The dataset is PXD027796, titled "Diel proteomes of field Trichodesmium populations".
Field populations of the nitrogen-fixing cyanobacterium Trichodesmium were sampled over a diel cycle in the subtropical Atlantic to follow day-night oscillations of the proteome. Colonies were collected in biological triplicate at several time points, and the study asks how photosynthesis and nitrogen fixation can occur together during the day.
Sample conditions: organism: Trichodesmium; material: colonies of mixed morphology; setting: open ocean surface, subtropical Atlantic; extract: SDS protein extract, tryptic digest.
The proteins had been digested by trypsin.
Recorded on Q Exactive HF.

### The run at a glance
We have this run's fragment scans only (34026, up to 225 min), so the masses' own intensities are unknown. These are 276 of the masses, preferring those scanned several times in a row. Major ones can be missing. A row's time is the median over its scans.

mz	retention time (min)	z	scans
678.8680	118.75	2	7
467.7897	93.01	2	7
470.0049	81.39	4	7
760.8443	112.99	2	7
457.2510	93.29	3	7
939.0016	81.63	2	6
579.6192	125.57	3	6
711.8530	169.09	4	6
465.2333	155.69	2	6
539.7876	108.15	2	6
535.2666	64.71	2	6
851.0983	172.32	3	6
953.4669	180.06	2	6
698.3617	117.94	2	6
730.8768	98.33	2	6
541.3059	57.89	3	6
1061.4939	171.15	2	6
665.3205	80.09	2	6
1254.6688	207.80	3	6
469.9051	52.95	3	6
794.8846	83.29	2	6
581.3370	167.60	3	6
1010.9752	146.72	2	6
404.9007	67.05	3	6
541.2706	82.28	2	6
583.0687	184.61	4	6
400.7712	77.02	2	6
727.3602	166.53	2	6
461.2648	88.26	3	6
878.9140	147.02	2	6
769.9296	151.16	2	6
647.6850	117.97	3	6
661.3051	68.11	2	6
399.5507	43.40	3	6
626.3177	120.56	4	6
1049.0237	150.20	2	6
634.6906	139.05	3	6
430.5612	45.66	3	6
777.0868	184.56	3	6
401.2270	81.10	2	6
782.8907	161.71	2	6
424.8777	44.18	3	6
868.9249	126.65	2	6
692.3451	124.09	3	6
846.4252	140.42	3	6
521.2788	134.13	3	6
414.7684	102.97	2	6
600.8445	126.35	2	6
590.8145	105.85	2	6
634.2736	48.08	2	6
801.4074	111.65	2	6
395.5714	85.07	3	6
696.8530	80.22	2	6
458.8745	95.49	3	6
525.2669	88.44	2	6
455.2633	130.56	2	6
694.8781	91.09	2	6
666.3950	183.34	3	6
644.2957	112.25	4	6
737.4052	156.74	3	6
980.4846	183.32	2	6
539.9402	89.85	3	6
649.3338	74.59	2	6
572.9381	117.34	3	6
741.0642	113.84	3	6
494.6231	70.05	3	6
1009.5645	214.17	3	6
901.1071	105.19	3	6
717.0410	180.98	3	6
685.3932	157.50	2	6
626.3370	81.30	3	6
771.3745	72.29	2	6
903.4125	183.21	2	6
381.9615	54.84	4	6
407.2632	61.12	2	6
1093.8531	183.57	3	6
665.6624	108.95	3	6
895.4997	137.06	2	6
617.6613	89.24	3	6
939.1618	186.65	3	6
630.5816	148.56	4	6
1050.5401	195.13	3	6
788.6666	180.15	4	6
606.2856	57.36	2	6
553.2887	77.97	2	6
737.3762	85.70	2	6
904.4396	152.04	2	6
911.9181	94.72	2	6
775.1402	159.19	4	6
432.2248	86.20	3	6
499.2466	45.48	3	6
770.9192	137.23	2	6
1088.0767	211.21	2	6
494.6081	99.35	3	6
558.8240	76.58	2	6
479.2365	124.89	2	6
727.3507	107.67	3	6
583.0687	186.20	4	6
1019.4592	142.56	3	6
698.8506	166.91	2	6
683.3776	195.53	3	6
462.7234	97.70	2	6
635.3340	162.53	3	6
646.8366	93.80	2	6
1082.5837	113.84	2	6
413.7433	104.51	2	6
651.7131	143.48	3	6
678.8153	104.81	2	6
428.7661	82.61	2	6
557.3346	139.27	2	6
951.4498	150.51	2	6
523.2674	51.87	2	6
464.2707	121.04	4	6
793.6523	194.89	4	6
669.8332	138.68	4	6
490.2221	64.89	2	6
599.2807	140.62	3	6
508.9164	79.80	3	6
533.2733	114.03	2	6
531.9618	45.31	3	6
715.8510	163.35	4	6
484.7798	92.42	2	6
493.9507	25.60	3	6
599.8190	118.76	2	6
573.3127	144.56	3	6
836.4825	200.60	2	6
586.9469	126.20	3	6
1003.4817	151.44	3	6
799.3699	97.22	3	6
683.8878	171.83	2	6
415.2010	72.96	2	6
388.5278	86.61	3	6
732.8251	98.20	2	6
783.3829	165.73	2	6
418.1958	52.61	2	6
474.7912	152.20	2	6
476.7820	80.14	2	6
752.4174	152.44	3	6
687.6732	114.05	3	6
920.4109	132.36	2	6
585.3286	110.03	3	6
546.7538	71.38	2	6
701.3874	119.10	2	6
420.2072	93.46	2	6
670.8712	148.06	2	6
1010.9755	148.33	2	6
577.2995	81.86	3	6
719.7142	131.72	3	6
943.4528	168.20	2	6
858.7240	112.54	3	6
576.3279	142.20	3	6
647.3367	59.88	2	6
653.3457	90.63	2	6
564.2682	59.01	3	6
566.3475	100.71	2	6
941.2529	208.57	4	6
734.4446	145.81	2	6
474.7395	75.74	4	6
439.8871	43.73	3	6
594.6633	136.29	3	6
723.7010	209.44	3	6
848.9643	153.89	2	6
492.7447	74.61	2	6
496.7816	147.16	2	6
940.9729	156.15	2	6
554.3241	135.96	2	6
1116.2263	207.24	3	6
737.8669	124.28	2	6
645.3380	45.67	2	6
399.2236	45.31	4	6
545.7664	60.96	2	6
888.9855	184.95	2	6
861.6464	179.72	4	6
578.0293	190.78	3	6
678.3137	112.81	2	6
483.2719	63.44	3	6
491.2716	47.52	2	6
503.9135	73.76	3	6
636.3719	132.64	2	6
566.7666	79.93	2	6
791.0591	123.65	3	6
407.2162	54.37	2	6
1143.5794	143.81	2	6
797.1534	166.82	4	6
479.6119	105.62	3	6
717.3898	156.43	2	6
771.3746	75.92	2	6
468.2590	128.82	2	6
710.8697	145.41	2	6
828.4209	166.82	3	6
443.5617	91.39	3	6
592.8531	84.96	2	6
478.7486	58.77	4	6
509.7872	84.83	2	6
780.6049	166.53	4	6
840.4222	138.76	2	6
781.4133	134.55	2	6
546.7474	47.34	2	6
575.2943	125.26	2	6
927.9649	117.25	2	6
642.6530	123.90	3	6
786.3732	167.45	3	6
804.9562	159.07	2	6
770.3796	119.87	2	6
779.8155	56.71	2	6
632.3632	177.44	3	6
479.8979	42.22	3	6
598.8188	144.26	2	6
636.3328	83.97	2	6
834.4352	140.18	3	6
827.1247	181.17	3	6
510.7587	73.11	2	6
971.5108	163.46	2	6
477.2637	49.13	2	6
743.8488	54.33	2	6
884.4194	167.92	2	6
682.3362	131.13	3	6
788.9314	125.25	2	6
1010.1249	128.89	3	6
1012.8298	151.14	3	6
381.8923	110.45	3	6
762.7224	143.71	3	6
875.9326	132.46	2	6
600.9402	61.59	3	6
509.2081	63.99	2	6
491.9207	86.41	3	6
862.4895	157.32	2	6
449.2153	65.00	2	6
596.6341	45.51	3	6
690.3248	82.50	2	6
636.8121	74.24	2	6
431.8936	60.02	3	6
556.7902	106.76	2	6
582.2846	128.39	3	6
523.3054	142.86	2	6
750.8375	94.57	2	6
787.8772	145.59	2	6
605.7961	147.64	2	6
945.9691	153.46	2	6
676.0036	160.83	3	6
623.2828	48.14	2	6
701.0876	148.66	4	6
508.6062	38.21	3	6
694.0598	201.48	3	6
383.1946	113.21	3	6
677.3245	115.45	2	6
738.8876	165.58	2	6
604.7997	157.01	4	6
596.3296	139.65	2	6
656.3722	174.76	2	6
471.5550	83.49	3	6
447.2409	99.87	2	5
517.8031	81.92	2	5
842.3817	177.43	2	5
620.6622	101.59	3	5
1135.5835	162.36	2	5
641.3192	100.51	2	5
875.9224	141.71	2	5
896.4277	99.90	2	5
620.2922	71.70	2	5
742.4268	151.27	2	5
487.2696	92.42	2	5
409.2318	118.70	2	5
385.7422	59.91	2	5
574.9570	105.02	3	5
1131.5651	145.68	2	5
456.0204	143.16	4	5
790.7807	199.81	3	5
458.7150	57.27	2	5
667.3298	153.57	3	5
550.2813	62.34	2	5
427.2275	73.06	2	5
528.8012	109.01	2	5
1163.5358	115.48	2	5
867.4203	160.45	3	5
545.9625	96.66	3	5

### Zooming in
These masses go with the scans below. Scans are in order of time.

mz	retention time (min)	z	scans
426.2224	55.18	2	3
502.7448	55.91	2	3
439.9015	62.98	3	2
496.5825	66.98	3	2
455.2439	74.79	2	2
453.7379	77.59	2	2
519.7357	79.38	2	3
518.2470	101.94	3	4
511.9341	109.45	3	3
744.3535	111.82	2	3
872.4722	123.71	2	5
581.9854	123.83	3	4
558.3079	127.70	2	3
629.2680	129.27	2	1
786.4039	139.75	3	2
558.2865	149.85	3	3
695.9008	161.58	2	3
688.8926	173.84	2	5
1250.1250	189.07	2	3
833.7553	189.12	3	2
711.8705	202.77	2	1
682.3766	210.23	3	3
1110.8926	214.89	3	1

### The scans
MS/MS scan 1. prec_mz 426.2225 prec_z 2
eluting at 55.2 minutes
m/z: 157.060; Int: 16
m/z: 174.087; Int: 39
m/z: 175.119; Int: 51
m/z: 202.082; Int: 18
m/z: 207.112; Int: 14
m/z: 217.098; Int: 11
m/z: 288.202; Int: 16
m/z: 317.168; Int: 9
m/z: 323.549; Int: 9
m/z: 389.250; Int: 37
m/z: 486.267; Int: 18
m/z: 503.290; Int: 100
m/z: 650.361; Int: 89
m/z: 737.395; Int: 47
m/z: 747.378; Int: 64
Assigned peaks:
| m/z | ion |
|---|---|
| 288.202 | y2 +VR[Methyl] |
| 389.250 | y3 +T |
| 503.290 | y4 +N |
| 650.361 | y5 +F |
| 737.395 | y6 +S |
| 202.082 | b2 +NS |
| 486.267 | y4-NH3 |
| 317.168 | y5-NH3(2+) |
| 174.087 | a2 |
Match: NSFNTVR[Methyl]
Assignment confidence: possible, 55%

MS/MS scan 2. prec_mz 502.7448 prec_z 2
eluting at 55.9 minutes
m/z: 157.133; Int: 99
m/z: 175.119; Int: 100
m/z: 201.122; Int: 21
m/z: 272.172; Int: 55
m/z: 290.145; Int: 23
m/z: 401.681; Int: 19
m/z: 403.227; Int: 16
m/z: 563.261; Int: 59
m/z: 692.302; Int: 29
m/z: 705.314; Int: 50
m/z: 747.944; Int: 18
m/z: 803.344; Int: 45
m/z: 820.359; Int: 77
Assigned peaks:
| m/z | ion |
|---|---|
| 175.119 | y1 +R |
| 290.145 | y2 +D |
| 403.227 | y3 +I |
| 563.261 | y4 +C[Carbamidomethyl] |
| 692.302 | y5 +E |
| 820.359 | y6 +Q |
| 401.681 | y6-H2O(2+) |
| 157.133 | a2 |
Match: ALQEC[Carbamidomethyl]IDR
Assignment confidence: confident, 99%

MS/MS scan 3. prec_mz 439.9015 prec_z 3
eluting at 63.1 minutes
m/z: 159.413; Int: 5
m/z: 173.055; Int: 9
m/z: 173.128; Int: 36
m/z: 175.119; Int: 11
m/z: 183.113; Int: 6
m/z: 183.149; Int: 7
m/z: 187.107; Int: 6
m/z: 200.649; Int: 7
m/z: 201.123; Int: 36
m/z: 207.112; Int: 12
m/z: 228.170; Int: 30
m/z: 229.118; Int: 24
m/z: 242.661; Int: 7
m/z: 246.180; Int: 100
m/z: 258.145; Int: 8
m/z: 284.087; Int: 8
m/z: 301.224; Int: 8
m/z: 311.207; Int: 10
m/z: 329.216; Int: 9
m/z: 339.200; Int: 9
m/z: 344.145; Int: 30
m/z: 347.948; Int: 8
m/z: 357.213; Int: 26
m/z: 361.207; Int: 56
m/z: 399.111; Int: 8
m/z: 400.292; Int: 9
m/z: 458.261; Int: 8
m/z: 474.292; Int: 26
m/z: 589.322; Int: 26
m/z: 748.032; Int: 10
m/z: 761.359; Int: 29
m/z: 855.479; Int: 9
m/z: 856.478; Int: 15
Assigned peaks:
| m/z | ion |
|---|---|
| 246.180 | y2 +VK |
| 361.207 | y3 +D |
| 474.292 | y4 +I |
| 589.322 | y5 +D |
| 761.359 | y7 +GD |
| 228.170 | b2 +VK |
| 329.216 | b3 +T |
| 311.207 | b3-H2O |
| 301.224 | a3 |
| 173.055 | internal GD |
| 173.128 | internal TV-CO |
| 183.113 | internal TV-H2O |
| 201.123 | internal TV |
| 229.118 | internal VE |
| 344.145 | internal DDI |
| 458.261 | internal KTVE |
Match: VKTVEGDDIDVK
Assignment confidence: confident, 99%

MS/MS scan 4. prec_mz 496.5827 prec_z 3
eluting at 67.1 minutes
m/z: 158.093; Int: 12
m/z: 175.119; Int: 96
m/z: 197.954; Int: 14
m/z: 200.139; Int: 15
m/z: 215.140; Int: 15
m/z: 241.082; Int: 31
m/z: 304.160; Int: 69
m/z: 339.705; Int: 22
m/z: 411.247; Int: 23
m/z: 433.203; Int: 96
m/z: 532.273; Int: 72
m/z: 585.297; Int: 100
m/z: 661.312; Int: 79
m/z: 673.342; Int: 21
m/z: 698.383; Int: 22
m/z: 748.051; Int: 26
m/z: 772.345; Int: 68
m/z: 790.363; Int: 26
Assigned peaks:
| m/z | ion |
|---|---|
| 175.119 | y1 +R |
| 532.273 | y4 +AE[Methyl]E[Methyl] |
| 661.312 | y5 +E |
| 790.363 | y6 +E |
| 200.139 | b2 +KA |
| 585.297 | b5 +QQE |
| 698.383 | b6 +L |
| 158.093 | y1-NH3 |
| 772.345 | y6-H2O |
Match: KAQQELEEAE[Methyl]E[Methyl]R
Assignment confidence: likely, 75%
Alternatives: KAQQELEE[Methyl]AE[Methyl]ER [unlikely, 5%]
The fragments leave the site open.

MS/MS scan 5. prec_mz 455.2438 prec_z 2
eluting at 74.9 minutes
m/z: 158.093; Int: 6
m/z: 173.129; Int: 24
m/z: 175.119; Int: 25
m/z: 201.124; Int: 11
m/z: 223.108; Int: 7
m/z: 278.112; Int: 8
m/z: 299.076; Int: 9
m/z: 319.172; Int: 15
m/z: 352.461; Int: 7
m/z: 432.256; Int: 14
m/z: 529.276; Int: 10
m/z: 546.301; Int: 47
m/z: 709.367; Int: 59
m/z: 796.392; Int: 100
Assigned peaks:
| m/z | ion |
|---|---|
| 175.119 | y1 +R |
| 319.172 | y3 +GS |
| 432.256 | y4 +L |
| 546.301 | y5 +N |
| 709.367 | y6 +Y |
| 796.392 | y7 +S |
| 201.124 | b2 +IS |
| 158.093 | y1-NH3 |
| 529.276 | y5-NH3 |
| 173.129 | a2 |
| 278.112 | internal YN |
Match: ISYNLGSR
Assignment confidence: confident, 99%

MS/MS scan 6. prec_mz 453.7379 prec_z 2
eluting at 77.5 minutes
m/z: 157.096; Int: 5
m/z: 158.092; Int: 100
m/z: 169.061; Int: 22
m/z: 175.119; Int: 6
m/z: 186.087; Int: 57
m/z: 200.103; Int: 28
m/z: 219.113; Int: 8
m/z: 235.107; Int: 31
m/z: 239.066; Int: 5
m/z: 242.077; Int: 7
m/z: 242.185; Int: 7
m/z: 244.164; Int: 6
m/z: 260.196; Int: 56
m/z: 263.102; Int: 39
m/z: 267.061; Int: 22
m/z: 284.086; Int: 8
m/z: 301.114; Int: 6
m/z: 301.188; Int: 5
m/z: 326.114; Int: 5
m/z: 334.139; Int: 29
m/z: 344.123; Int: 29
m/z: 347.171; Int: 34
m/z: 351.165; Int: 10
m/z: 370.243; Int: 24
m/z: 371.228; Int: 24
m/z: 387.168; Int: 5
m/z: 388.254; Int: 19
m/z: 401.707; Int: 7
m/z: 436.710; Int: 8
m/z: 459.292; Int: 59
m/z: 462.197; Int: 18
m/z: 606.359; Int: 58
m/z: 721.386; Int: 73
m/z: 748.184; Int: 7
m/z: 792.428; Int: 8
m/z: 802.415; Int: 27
Assigned peaks:
| m/z | ion |
|---|---|
| 260.196 | y2 +LK |
| 388.254 | y3 +Q |
| 459.292 | y4 +A |
| 606.359 | y5 +F |
| 721.386 | y6 +D |
| 792.428 | y7 +A |
| 186.087 | b2 +NA |
| 301.114 | b3 +D |
| 242.185 | y2-H2O |
| 370.243 | y3-H2O |
| 371.228 | y3-NH3 |
| 169.061 | b2-NH3 |
| 284.086 | b3-NH3 |
| 158.092 | a2 |
| 200.103 | internal AQ |
| 219.113 | internal FA |
| 235.107 | internal DF-CO |
| 263.102 | internal DF |
| 334.139 | internal ADF |
| 347.171 | internal FAQ |
| 462.197 | internal DFAQ |
Match: NADFAQLK
Assignment confidence: confident, 99%

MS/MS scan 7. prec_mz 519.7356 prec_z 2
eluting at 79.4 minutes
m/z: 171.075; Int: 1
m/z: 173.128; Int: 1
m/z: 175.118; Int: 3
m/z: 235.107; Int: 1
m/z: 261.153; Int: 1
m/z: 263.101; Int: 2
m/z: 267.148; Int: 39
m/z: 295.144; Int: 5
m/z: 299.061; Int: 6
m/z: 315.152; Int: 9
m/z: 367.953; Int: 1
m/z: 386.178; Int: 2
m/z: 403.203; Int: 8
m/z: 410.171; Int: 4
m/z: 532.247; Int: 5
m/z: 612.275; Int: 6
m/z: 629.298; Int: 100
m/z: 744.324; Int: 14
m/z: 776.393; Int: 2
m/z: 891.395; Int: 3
Assigned peaks:
| m/z | ion |
|---|---|
| 175.118 | y1 +R |
| 403.203 | y3 +NN |
| 532.247 | y4 +E |
| 629.298 | y5 +P |
| 315.152 | y5(2+) |
| 744.324 | y6 +D |
| 891.395 | y7 +F |
| 295.144 | b2 +FF |
| 410.171 | b3 +D |
| 386.178 | y3-NH3 |
| 612.275 | y5-NH3 |
| 267.148 | a2 |
| 235.107 | internal FD-CO |
| 263.101 | internal FD |
Match: FFDPENNR
Assignment confidence: confident, 99%

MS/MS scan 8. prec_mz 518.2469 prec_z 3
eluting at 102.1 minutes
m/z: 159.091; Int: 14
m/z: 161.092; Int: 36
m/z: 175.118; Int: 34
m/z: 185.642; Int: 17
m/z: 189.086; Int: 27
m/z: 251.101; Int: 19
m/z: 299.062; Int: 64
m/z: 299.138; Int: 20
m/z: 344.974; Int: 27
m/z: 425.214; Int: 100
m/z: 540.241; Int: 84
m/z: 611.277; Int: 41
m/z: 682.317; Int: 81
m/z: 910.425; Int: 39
Assigned peaks:
| m/z | ion |
|---|---|
| 175.118 | y1 +R |
| 425.214 | y3 +YS |
| 540.241 | y4 +D |
| 611.277 | y5 +A |
| 682.317 | y6 +A |
| 910.425 | y8 +DL |
| 189.086 | b2 +TS |
| 161.092 | a2 |
| 251.101 | internal SY |
Match: TSYYKDLAADYSR
Assignment confidence: confident, 99%

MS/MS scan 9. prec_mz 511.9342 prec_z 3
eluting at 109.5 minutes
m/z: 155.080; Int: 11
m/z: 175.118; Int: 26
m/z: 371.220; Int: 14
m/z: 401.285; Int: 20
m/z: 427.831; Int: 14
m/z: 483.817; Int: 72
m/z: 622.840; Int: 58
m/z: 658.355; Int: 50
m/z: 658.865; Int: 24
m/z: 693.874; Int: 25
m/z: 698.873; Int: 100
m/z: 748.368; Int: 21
Assigned peaks:
| m/z | ion |
|---|---|
| 175.118 | y1 +R |
| 401.285 | y3 +IL |
| 622.840 | y10(2+) |
| 658.355 | y11(2+) +A |
| 693.874 | y12(2+) +A |
| 155.080 | b2-CH4SO |
Match: M[Oxidation]AAC[Carbamidomethyl]LRDGEIILR
Assignment confidence: likely, 65%
Alternatives: M[Oxidation]AAC[Carbamidomethyl]LRD[Methyl]GDIILR [unlikely, 10%]; M[Oxidation]AAC[Carbamidomethyl]LRDGD[Methyl]IILR [unlikely, 10%]; M[Oxidation]AAC[Carbamidomethyl]LR[Methyl]DGDIILR [unlikely, 5%]

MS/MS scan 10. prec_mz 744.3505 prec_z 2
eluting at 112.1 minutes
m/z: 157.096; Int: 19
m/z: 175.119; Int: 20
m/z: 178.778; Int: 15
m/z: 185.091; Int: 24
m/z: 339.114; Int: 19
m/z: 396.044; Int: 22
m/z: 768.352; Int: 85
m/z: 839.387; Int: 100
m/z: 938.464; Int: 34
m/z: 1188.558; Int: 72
Assigned peaks: nothing assigned
Match: unassigned

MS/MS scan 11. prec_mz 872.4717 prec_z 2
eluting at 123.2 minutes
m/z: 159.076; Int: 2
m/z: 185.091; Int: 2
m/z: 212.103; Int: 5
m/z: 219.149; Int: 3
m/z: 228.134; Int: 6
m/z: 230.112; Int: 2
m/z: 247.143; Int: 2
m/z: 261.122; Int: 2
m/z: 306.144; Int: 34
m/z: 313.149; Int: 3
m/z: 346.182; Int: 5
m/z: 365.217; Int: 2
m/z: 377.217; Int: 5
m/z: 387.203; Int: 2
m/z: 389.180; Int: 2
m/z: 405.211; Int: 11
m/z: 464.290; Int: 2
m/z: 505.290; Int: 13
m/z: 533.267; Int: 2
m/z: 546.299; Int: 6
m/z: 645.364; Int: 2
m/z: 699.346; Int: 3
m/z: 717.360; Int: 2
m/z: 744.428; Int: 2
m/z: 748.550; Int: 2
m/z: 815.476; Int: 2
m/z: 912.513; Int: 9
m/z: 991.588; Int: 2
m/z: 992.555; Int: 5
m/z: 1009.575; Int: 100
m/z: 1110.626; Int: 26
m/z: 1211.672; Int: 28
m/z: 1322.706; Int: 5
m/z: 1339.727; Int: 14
Assigned peaks:
| m/z | ion |
|---|---|
| 346.182 | y4 |
| 546.299 | y6 +TV |
| 645.364 | y7 +V |
| 744.428 | y8 +V |
| 815.476 | y9 +A |
| 912.513 | y10 +P |
| 1009.575 | y11 +P |
| 505.290 | y11(2+) |
| 1110.626 | y12 +T |
| 1211.672 | y13 +T |
| 1339.727 | y14 +Q |
| 159.076 | b2 +TG |
| 306.144 | b3 +F |
| 405.211 | b4 +V |
| 533.267 | b5 +Q |
| 992.555 | y11-NH3 |
| 1322.706 | y14-NH3 |
| 387.203 | b4-H2O |
| 717.360 | b7-H2O |
| 377.217 | a4 |
| 212.103 | internal QT-H2O |
| 219.149 | internal FV-CO |
| 228.134 | internal VQ |
| 230.112 | internal QT |
| 247.143 | internal FV |
| 365.217 | internal PPAV |
Match: TGFVQTTPPAVVTVGGGR
Assignment confidence: confident, 99%

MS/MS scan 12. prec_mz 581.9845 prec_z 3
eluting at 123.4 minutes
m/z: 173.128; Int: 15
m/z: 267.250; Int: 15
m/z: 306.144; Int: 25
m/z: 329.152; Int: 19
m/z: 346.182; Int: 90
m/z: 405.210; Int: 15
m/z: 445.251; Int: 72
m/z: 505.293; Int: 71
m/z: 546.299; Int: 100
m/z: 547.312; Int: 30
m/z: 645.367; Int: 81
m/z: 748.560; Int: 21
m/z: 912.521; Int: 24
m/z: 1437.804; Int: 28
Same neutral mass as scan 11, in a different charge state and at about the same time. Shared peaks include that scan's b3, b4, y4, y6, y7, y10 and y11(2+).
Assigned peaks:
| m/z | ion |
|---|---|
| 346.182 | y4 |
| 445.251 | y5 +V |
| 546.299 | y6 +T |
| 645.367 | y7 +V |
| 912.521 | y10 +PAV |
| 505.293 | y11(2+) +P |
| 306.144 | b3 +TGF |
| 405.210 | b4 +V |
| 329.152 | y4-NH3 |
Match: TGFVQTTPPAVVTVGGGR
Assignment confidence: probable, 90%

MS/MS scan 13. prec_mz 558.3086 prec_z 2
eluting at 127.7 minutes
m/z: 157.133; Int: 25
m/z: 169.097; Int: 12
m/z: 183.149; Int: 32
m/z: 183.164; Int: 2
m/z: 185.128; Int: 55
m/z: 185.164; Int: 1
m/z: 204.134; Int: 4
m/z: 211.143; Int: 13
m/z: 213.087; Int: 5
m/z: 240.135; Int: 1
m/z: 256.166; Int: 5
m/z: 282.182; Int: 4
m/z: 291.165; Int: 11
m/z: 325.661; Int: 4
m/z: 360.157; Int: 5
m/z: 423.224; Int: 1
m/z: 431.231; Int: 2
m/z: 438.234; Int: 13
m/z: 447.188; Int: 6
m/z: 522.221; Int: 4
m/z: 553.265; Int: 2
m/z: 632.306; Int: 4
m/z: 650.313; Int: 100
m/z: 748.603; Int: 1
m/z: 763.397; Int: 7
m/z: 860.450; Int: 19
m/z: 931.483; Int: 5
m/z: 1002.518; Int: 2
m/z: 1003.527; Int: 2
Assigned peaks:
| m/z | ion |
|---|---|
| 204.134 | y2 +GK |
| 291.165 | y3 +S |
| 438.234 | y4 +F |
| 553.265 | y5 +D |
| 650.313 | y6 +P |
| 325.661 | y6(2+) |
| 763.397 | y7 +I |
| 860.450 | y8 +P |
| 931.483 | y9 +A |
| 1002.518 | y10 +A |
| 185.128 | b2 +LA |
| 256.166 | b3 +A |
| 632.306 | y6-H2O |
| 157.133 | a2 |
| 169.097 | internal AP |
| 183.149 | internal PI-CO |
| 211.143 | internal PI |
| 213.087 | internal PD |
| 240.135 | internal AAP |
| 282.182 | internal API |
| 360.157 | internal PDF |
| 423.224 | internal PIPD |
| 447.188 | internal PDFS |
| 1003.527 | y10 iso1 |
Match: LAAPIPDFSGK
Assignment confidence: confident, 99%

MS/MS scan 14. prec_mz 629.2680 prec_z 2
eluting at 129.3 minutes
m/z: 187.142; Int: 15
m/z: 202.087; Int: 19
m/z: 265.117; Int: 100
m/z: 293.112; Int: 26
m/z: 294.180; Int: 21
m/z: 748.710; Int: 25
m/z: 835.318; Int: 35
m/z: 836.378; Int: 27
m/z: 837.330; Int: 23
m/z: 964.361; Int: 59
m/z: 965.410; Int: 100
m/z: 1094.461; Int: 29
Assigned peaks:
| m/z | ion |
|---|---|
| 294.180 | y2 +FK |
| 836.378 | y6 |
| 965.410 | y7 +E |
| 1094.461 | y8 +E |
| 293.112 | b2 +YE |
| 265.117 | a2 |
Match: YEELYDEFK with a sodium ion in place of a proton (+21.982 Da); the site is not settled
Assignment confidence: probable, 90%

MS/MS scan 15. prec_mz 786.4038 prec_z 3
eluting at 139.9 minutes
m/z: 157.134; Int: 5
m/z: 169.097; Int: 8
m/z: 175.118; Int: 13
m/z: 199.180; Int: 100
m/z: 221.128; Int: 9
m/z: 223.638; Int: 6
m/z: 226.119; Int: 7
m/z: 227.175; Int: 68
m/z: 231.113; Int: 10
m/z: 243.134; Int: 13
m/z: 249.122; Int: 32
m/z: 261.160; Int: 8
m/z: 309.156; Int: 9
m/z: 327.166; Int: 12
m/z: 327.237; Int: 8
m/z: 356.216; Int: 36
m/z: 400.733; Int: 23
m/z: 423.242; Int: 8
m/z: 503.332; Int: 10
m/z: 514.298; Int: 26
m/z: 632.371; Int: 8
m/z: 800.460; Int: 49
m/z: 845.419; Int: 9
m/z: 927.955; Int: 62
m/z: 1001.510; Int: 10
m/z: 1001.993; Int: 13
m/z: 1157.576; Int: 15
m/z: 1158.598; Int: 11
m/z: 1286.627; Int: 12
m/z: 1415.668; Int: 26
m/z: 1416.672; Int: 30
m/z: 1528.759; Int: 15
Assigned peaks:
| m/z | ion |
|---|---|
| 175.118 | y1 +R |
| 632.371 | y5 |
| 800.460 | y7 +PA |
| 400.733 | y7(2+) |
| 1157.576 | y10 +NEN |
| 1286.627 | y11 +E |
| 1415.668 | y12 +E |
| 1528.759 | y13 +I |
| 927.955 | y17(2+) |
| 227.175 | b2 +IL |
| 356.216 | b3 +E |
| 199.180 | a2 |
| 169.097 | internal PA |
| 226.119 | internal PAG |
| 243.134 | internal LE |
| 327.166 | internal PAGT |
| 1416.672 | y12 iso1 |
Match: ILEFPAGTIEENENPADTIKR
Assignment confidence: confident, 99%

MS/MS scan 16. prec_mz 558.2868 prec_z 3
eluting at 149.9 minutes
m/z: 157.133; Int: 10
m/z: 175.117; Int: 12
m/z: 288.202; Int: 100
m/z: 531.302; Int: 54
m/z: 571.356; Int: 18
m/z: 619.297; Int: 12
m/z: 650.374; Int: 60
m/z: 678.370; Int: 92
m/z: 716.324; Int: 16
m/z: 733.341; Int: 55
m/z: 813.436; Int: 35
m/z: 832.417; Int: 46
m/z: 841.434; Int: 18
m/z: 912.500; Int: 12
Assigned peaks:
| m/z | ion |
|---|---|
| 175.117 | y1 +R |
| 288.202 | y2 +I |
| 619.297 | y5 +SED |
| 733.341 | y6 +N |
| 832.417 | y7 +V |
| 531.302 | b4 |
| 678.370 | b5 +F |
| 841.434 | b6 +Y |
| 716.324 | y6-NH3 |
| 650.374 | a5 |
| 813.436 | a6 |
Match: RFLNFYVNSEDIR
Assignment confidence: confident, 99%

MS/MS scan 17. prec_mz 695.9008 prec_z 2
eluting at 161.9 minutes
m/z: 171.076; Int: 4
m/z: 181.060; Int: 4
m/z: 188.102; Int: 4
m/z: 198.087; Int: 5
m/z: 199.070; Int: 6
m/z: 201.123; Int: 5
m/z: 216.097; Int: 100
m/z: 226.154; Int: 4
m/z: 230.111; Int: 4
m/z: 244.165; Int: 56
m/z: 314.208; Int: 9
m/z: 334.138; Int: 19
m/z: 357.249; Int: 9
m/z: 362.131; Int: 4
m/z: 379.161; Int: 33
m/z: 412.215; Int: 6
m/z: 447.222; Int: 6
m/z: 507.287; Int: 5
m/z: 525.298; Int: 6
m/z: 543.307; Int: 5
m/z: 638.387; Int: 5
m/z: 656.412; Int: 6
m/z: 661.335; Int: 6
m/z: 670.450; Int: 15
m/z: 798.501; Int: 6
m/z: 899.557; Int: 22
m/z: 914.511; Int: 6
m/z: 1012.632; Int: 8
Assigned peaks:
| m/z | ion |
|---|---|
| 244.165 | y2 +PK |
| 357.249 | y3 +L |
| 670.450 | y6 +SLL |
| 798.501 | y7 +Q |
| 899.557 | y8 +T |
| 1012.632 | y9 +L |
| 216.097 | b2 +TN |
| 379.161 | b3 +Y |
| 226.154 | y2-H2O |
| 198.087 | b2-H2O |
| 199.070 | b2-NH3 |
| 362.131 | b3-NH3 |
| 188.102 | a2 |
| 201.123 | internal SL |
| 230.111 | internal TQ |
| 314.208 | internal SLL |
Match: TNYLTQSLLLPK
Assignment confidence: confident, 99%

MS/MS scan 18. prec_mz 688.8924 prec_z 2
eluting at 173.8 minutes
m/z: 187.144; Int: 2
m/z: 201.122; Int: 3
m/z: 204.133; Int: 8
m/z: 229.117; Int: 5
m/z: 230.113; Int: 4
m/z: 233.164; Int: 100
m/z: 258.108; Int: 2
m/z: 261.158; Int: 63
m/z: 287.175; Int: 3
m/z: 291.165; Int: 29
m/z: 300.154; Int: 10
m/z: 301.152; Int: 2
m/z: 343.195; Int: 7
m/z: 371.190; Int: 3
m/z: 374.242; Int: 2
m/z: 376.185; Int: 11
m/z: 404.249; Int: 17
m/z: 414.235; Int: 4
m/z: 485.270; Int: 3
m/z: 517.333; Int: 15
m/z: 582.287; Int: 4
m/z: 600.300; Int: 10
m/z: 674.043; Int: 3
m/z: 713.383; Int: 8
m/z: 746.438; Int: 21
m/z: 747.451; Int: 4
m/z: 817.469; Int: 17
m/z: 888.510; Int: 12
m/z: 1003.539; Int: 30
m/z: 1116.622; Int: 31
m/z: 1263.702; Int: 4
Assigned peaks:
| m/z | ion |
|---|---|
| 204.133 | y2 +GK |
| 291.165 | y3 +S |
| 404.249 | y4 +L |
| 517.333 | y5 +I |
| 746.438 | y7 +TQ |
| 817.469 | y8 +A |
| 888.510 | y9 +A |
| 1003.539 | y10 +N[Deamidated] |
| 1116.622 | y11 +L |
| 261.158 | b2 +IF |
| 374.242 | b3 +L |
| 233.164 | a2 |
| 201.122 | internal LS |
| 229.117 | internal LN[Deamidated] |
| 230.113 | internal TQ |
| 258.108 | internal N[Deamidated]AA |
| 300.154 | internal LN[Deamidated]A |
| 301.152 | internal ATQ |
| 343.195 | internal TQI |
| 371.190 | internal LN[Deamidated]AA |
| 376.185 | internal FLN[Deamidated] |
| 414.235 | internal ATQI |
Match: IFLN[Deamidated]AATQILSGK
Assignment confidence: confident, 99%

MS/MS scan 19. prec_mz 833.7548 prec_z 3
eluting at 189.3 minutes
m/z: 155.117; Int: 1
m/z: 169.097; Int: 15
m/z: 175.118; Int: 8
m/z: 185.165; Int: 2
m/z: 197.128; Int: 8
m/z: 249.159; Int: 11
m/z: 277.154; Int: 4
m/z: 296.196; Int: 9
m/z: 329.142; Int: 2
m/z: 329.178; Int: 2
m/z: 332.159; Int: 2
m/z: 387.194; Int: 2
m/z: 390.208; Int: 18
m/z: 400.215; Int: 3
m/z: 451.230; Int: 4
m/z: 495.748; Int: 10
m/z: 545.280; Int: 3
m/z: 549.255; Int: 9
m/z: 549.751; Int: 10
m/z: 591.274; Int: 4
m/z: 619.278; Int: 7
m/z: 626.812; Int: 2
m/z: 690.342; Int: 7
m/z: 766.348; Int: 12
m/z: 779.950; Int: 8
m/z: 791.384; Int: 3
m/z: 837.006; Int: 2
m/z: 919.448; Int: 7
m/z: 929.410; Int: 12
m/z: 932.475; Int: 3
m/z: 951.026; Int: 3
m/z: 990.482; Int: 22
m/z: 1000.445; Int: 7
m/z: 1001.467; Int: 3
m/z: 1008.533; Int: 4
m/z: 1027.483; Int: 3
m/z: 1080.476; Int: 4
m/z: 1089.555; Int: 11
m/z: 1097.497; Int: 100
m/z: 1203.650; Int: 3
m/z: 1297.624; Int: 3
Assigned peaks:
| m/z | ion |
|---|---|
| 175.118 | y1 +R |
| 390.208 | y3 +SQ |
| 619.278 | y5 +ND |
| 766.348 | y6 +F |
| 929.410 | y7 +Y |
| 1000.445 | y8 +A |
| 1097.497 | y9 +P |
| 549.255 | y9(2+) |
| 1297.624 | y11 +TV |
| 277.154 | b2 +YL |
| 591.274 | b5 +GEQ |
| 690.342 | b6 +V |
| 791.384 | b7 +T |
| 919.448 | b8 +Q |
| 990.482 | b9 +A |
| 1089.555 | b10 +V |
| 1080.476 | y9-NH3 |
| 249.159 | a2 |
| 169.097 | internal PA |
| 197.128 | internal VP |
| 329.178 | internal QVT |
| 332.159 | internal PAY |
| 400.215 | internal VTQA |
Match: YLGEQVTQAVITVPAYFNDSQR
Assignment confidence: confident, 99%

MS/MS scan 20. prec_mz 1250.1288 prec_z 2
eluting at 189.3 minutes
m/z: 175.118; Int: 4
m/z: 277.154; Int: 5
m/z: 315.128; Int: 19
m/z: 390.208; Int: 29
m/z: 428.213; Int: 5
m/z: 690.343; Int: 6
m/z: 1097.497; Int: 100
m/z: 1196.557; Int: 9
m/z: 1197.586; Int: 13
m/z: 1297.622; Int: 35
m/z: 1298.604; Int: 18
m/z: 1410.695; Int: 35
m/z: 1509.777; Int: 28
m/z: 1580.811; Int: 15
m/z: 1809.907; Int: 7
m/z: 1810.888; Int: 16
Same neutral mass as scan 19, at another charge and at about the same time. Recurring here: that scan's b2, b6, y1, y3, y9 and y11.
Assigned peaks:
| m/z | ion |
|---|---|
| 175.118 | y1 +R |
| 390.208 | y3 +SQ |
| 1097.497 | y9 |
| 1196.557 | y10 +V |
| 1297.622 | y11 +T |
| 1410.695 | y12 +I |
| 1509.777 | y13 +V |
| 1580.811 | y14 +A |
| 1809.907 | y16 +TQ |
| 277.154 | b2 +YL |
| 690.343 | b6 |
| 315.128 | internal GEQ |
| 428.213 | internal LGEQ |
Match: YLGEQVTQAVITVPAYFNDSQR
Assignment confidence: probable, 90%

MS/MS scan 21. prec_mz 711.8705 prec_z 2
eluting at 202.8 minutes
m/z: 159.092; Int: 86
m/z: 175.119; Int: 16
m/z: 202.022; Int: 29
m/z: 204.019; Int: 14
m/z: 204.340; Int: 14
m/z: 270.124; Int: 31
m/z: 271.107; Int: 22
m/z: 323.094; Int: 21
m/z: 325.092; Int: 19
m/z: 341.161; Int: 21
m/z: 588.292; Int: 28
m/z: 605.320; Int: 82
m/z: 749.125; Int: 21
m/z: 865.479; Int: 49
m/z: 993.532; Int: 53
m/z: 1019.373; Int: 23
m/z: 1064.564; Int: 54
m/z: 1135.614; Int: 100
Assigned peaks:
| m/z | ion |
|---|---|
| 175.119 | y1 +R |
| 605.320 | y4 +PWF |
| 865.479 | y6 +FL |
| 993.532 | y8 +GA |
| 1064.564 | y9 +A |
| 1135.614 | y10 +A |
| 588.292 | y4-NH3 |
| 270.124 | b2-H2O |
| 341.161 | b3-H2O |
| 159.092 | imm. W |
Match: WTAAGAFLPWFR
Assignment confidence: confident, 99%

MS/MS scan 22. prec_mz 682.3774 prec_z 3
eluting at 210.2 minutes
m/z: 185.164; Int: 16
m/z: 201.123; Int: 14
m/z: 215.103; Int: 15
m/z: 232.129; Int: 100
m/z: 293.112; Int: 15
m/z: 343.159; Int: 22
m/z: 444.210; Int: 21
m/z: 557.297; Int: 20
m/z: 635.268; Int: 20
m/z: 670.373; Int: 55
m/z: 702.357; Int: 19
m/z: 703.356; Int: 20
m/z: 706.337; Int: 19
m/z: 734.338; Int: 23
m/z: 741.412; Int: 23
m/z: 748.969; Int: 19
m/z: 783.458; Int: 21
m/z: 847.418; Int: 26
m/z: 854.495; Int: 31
Assigned peaks:
| m/z | ion |
|---|---|
| 232.129 | y2 +VN |
| 343.159 | b4 |
| 635.268 | b6 +EY |
| 734.338 | b7 +V |
| 847.418 | b8 +L |
| 702.357 | b13(2+) |
| 215.103 | y2-NH3 |
| 706.337 | a7 |
| 293.112 | internal EY |
| 444.210 | internal AEKD |
Match: LGGDEYVLLAEKDILAIVN
Assignment confidence: probable, 90%

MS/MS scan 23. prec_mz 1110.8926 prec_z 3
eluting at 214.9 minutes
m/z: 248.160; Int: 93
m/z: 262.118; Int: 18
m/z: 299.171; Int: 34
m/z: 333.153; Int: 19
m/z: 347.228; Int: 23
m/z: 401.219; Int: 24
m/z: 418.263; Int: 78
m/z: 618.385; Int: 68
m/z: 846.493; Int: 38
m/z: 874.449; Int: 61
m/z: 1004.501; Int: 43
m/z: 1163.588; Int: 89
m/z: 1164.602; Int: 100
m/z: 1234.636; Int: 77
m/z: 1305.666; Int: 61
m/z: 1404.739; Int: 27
Assigned peaks:
| m/z | ion |
|---|---|
| 248.160 | y2 +TK |
| 347.228 | y3 +V |
| 418.263 | y4 +A |
| 618.385 | y6 +SI |
| 846.493 | y8 +LD |
| 1163.588 | y11 +GME |
| 1234.636 | y12 +A |
| 1305.666 | y13 +A |
| 1404.739 | y14 +V |
| 299.171 | b3 +ALN |
| 874.449 | b9 |
| 262.118 | internal NF |
| 333.153 | internal NFA |
Match: ALNFAATNAFQAAQTFSTAVAAGMELDSIAVTK
Assignment confidence: probable, 90%

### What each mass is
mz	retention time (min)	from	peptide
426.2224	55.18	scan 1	NSFNTVR[Methyl] (uncertain)
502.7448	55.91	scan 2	ALQEC[Carbamidomethyl]IDR
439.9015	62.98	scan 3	VKTVEGDDIDVK
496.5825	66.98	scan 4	KAQQELEEAE[Methyl]E[Methyl]R (uncertain)
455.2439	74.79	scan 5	ISYNLGSR
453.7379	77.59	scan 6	NADFAQLK
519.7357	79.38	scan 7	FFDPENNR
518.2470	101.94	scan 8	TSYYKDLAADYSR
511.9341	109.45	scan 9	M[Oxidation]AAC[Carbamidomethyl]LRDGEIILR (uncertain)
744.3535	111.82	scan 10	unlabelled
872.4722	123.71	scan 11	TGFVQTTPPAVVTVGGGR
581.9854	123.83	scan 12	TGFVQTTPPAVVTVGGGR
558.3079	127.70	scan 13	LAAPIPDFSGK
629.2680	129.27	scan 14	YEELYDEFK, carrying a sodium ion in place of a proton (+21.982 Da) at an undetermined site
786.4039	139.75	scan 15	ILEFPAGTIEENENPADTIKR
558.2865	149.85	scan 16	RFLNFYVNSEDIR
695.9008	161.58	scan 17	TNYLTQSLLLPK
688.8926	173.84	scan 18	IFLN[Deamidated]AATQILSGK
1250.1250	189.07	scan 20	YLGEQVTQAVITVPAYFNDSQR
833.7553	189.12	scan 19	YLGEQVTQAVITVPAYFNDSQR
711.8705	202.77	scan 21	WTAAGAFLPWFR
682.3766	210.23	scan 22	LGGDEYVLLAEKDILAIVN
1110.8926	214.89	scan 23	ALNFAATNAFQAAQTFSTAVAAGMELDSIAVTK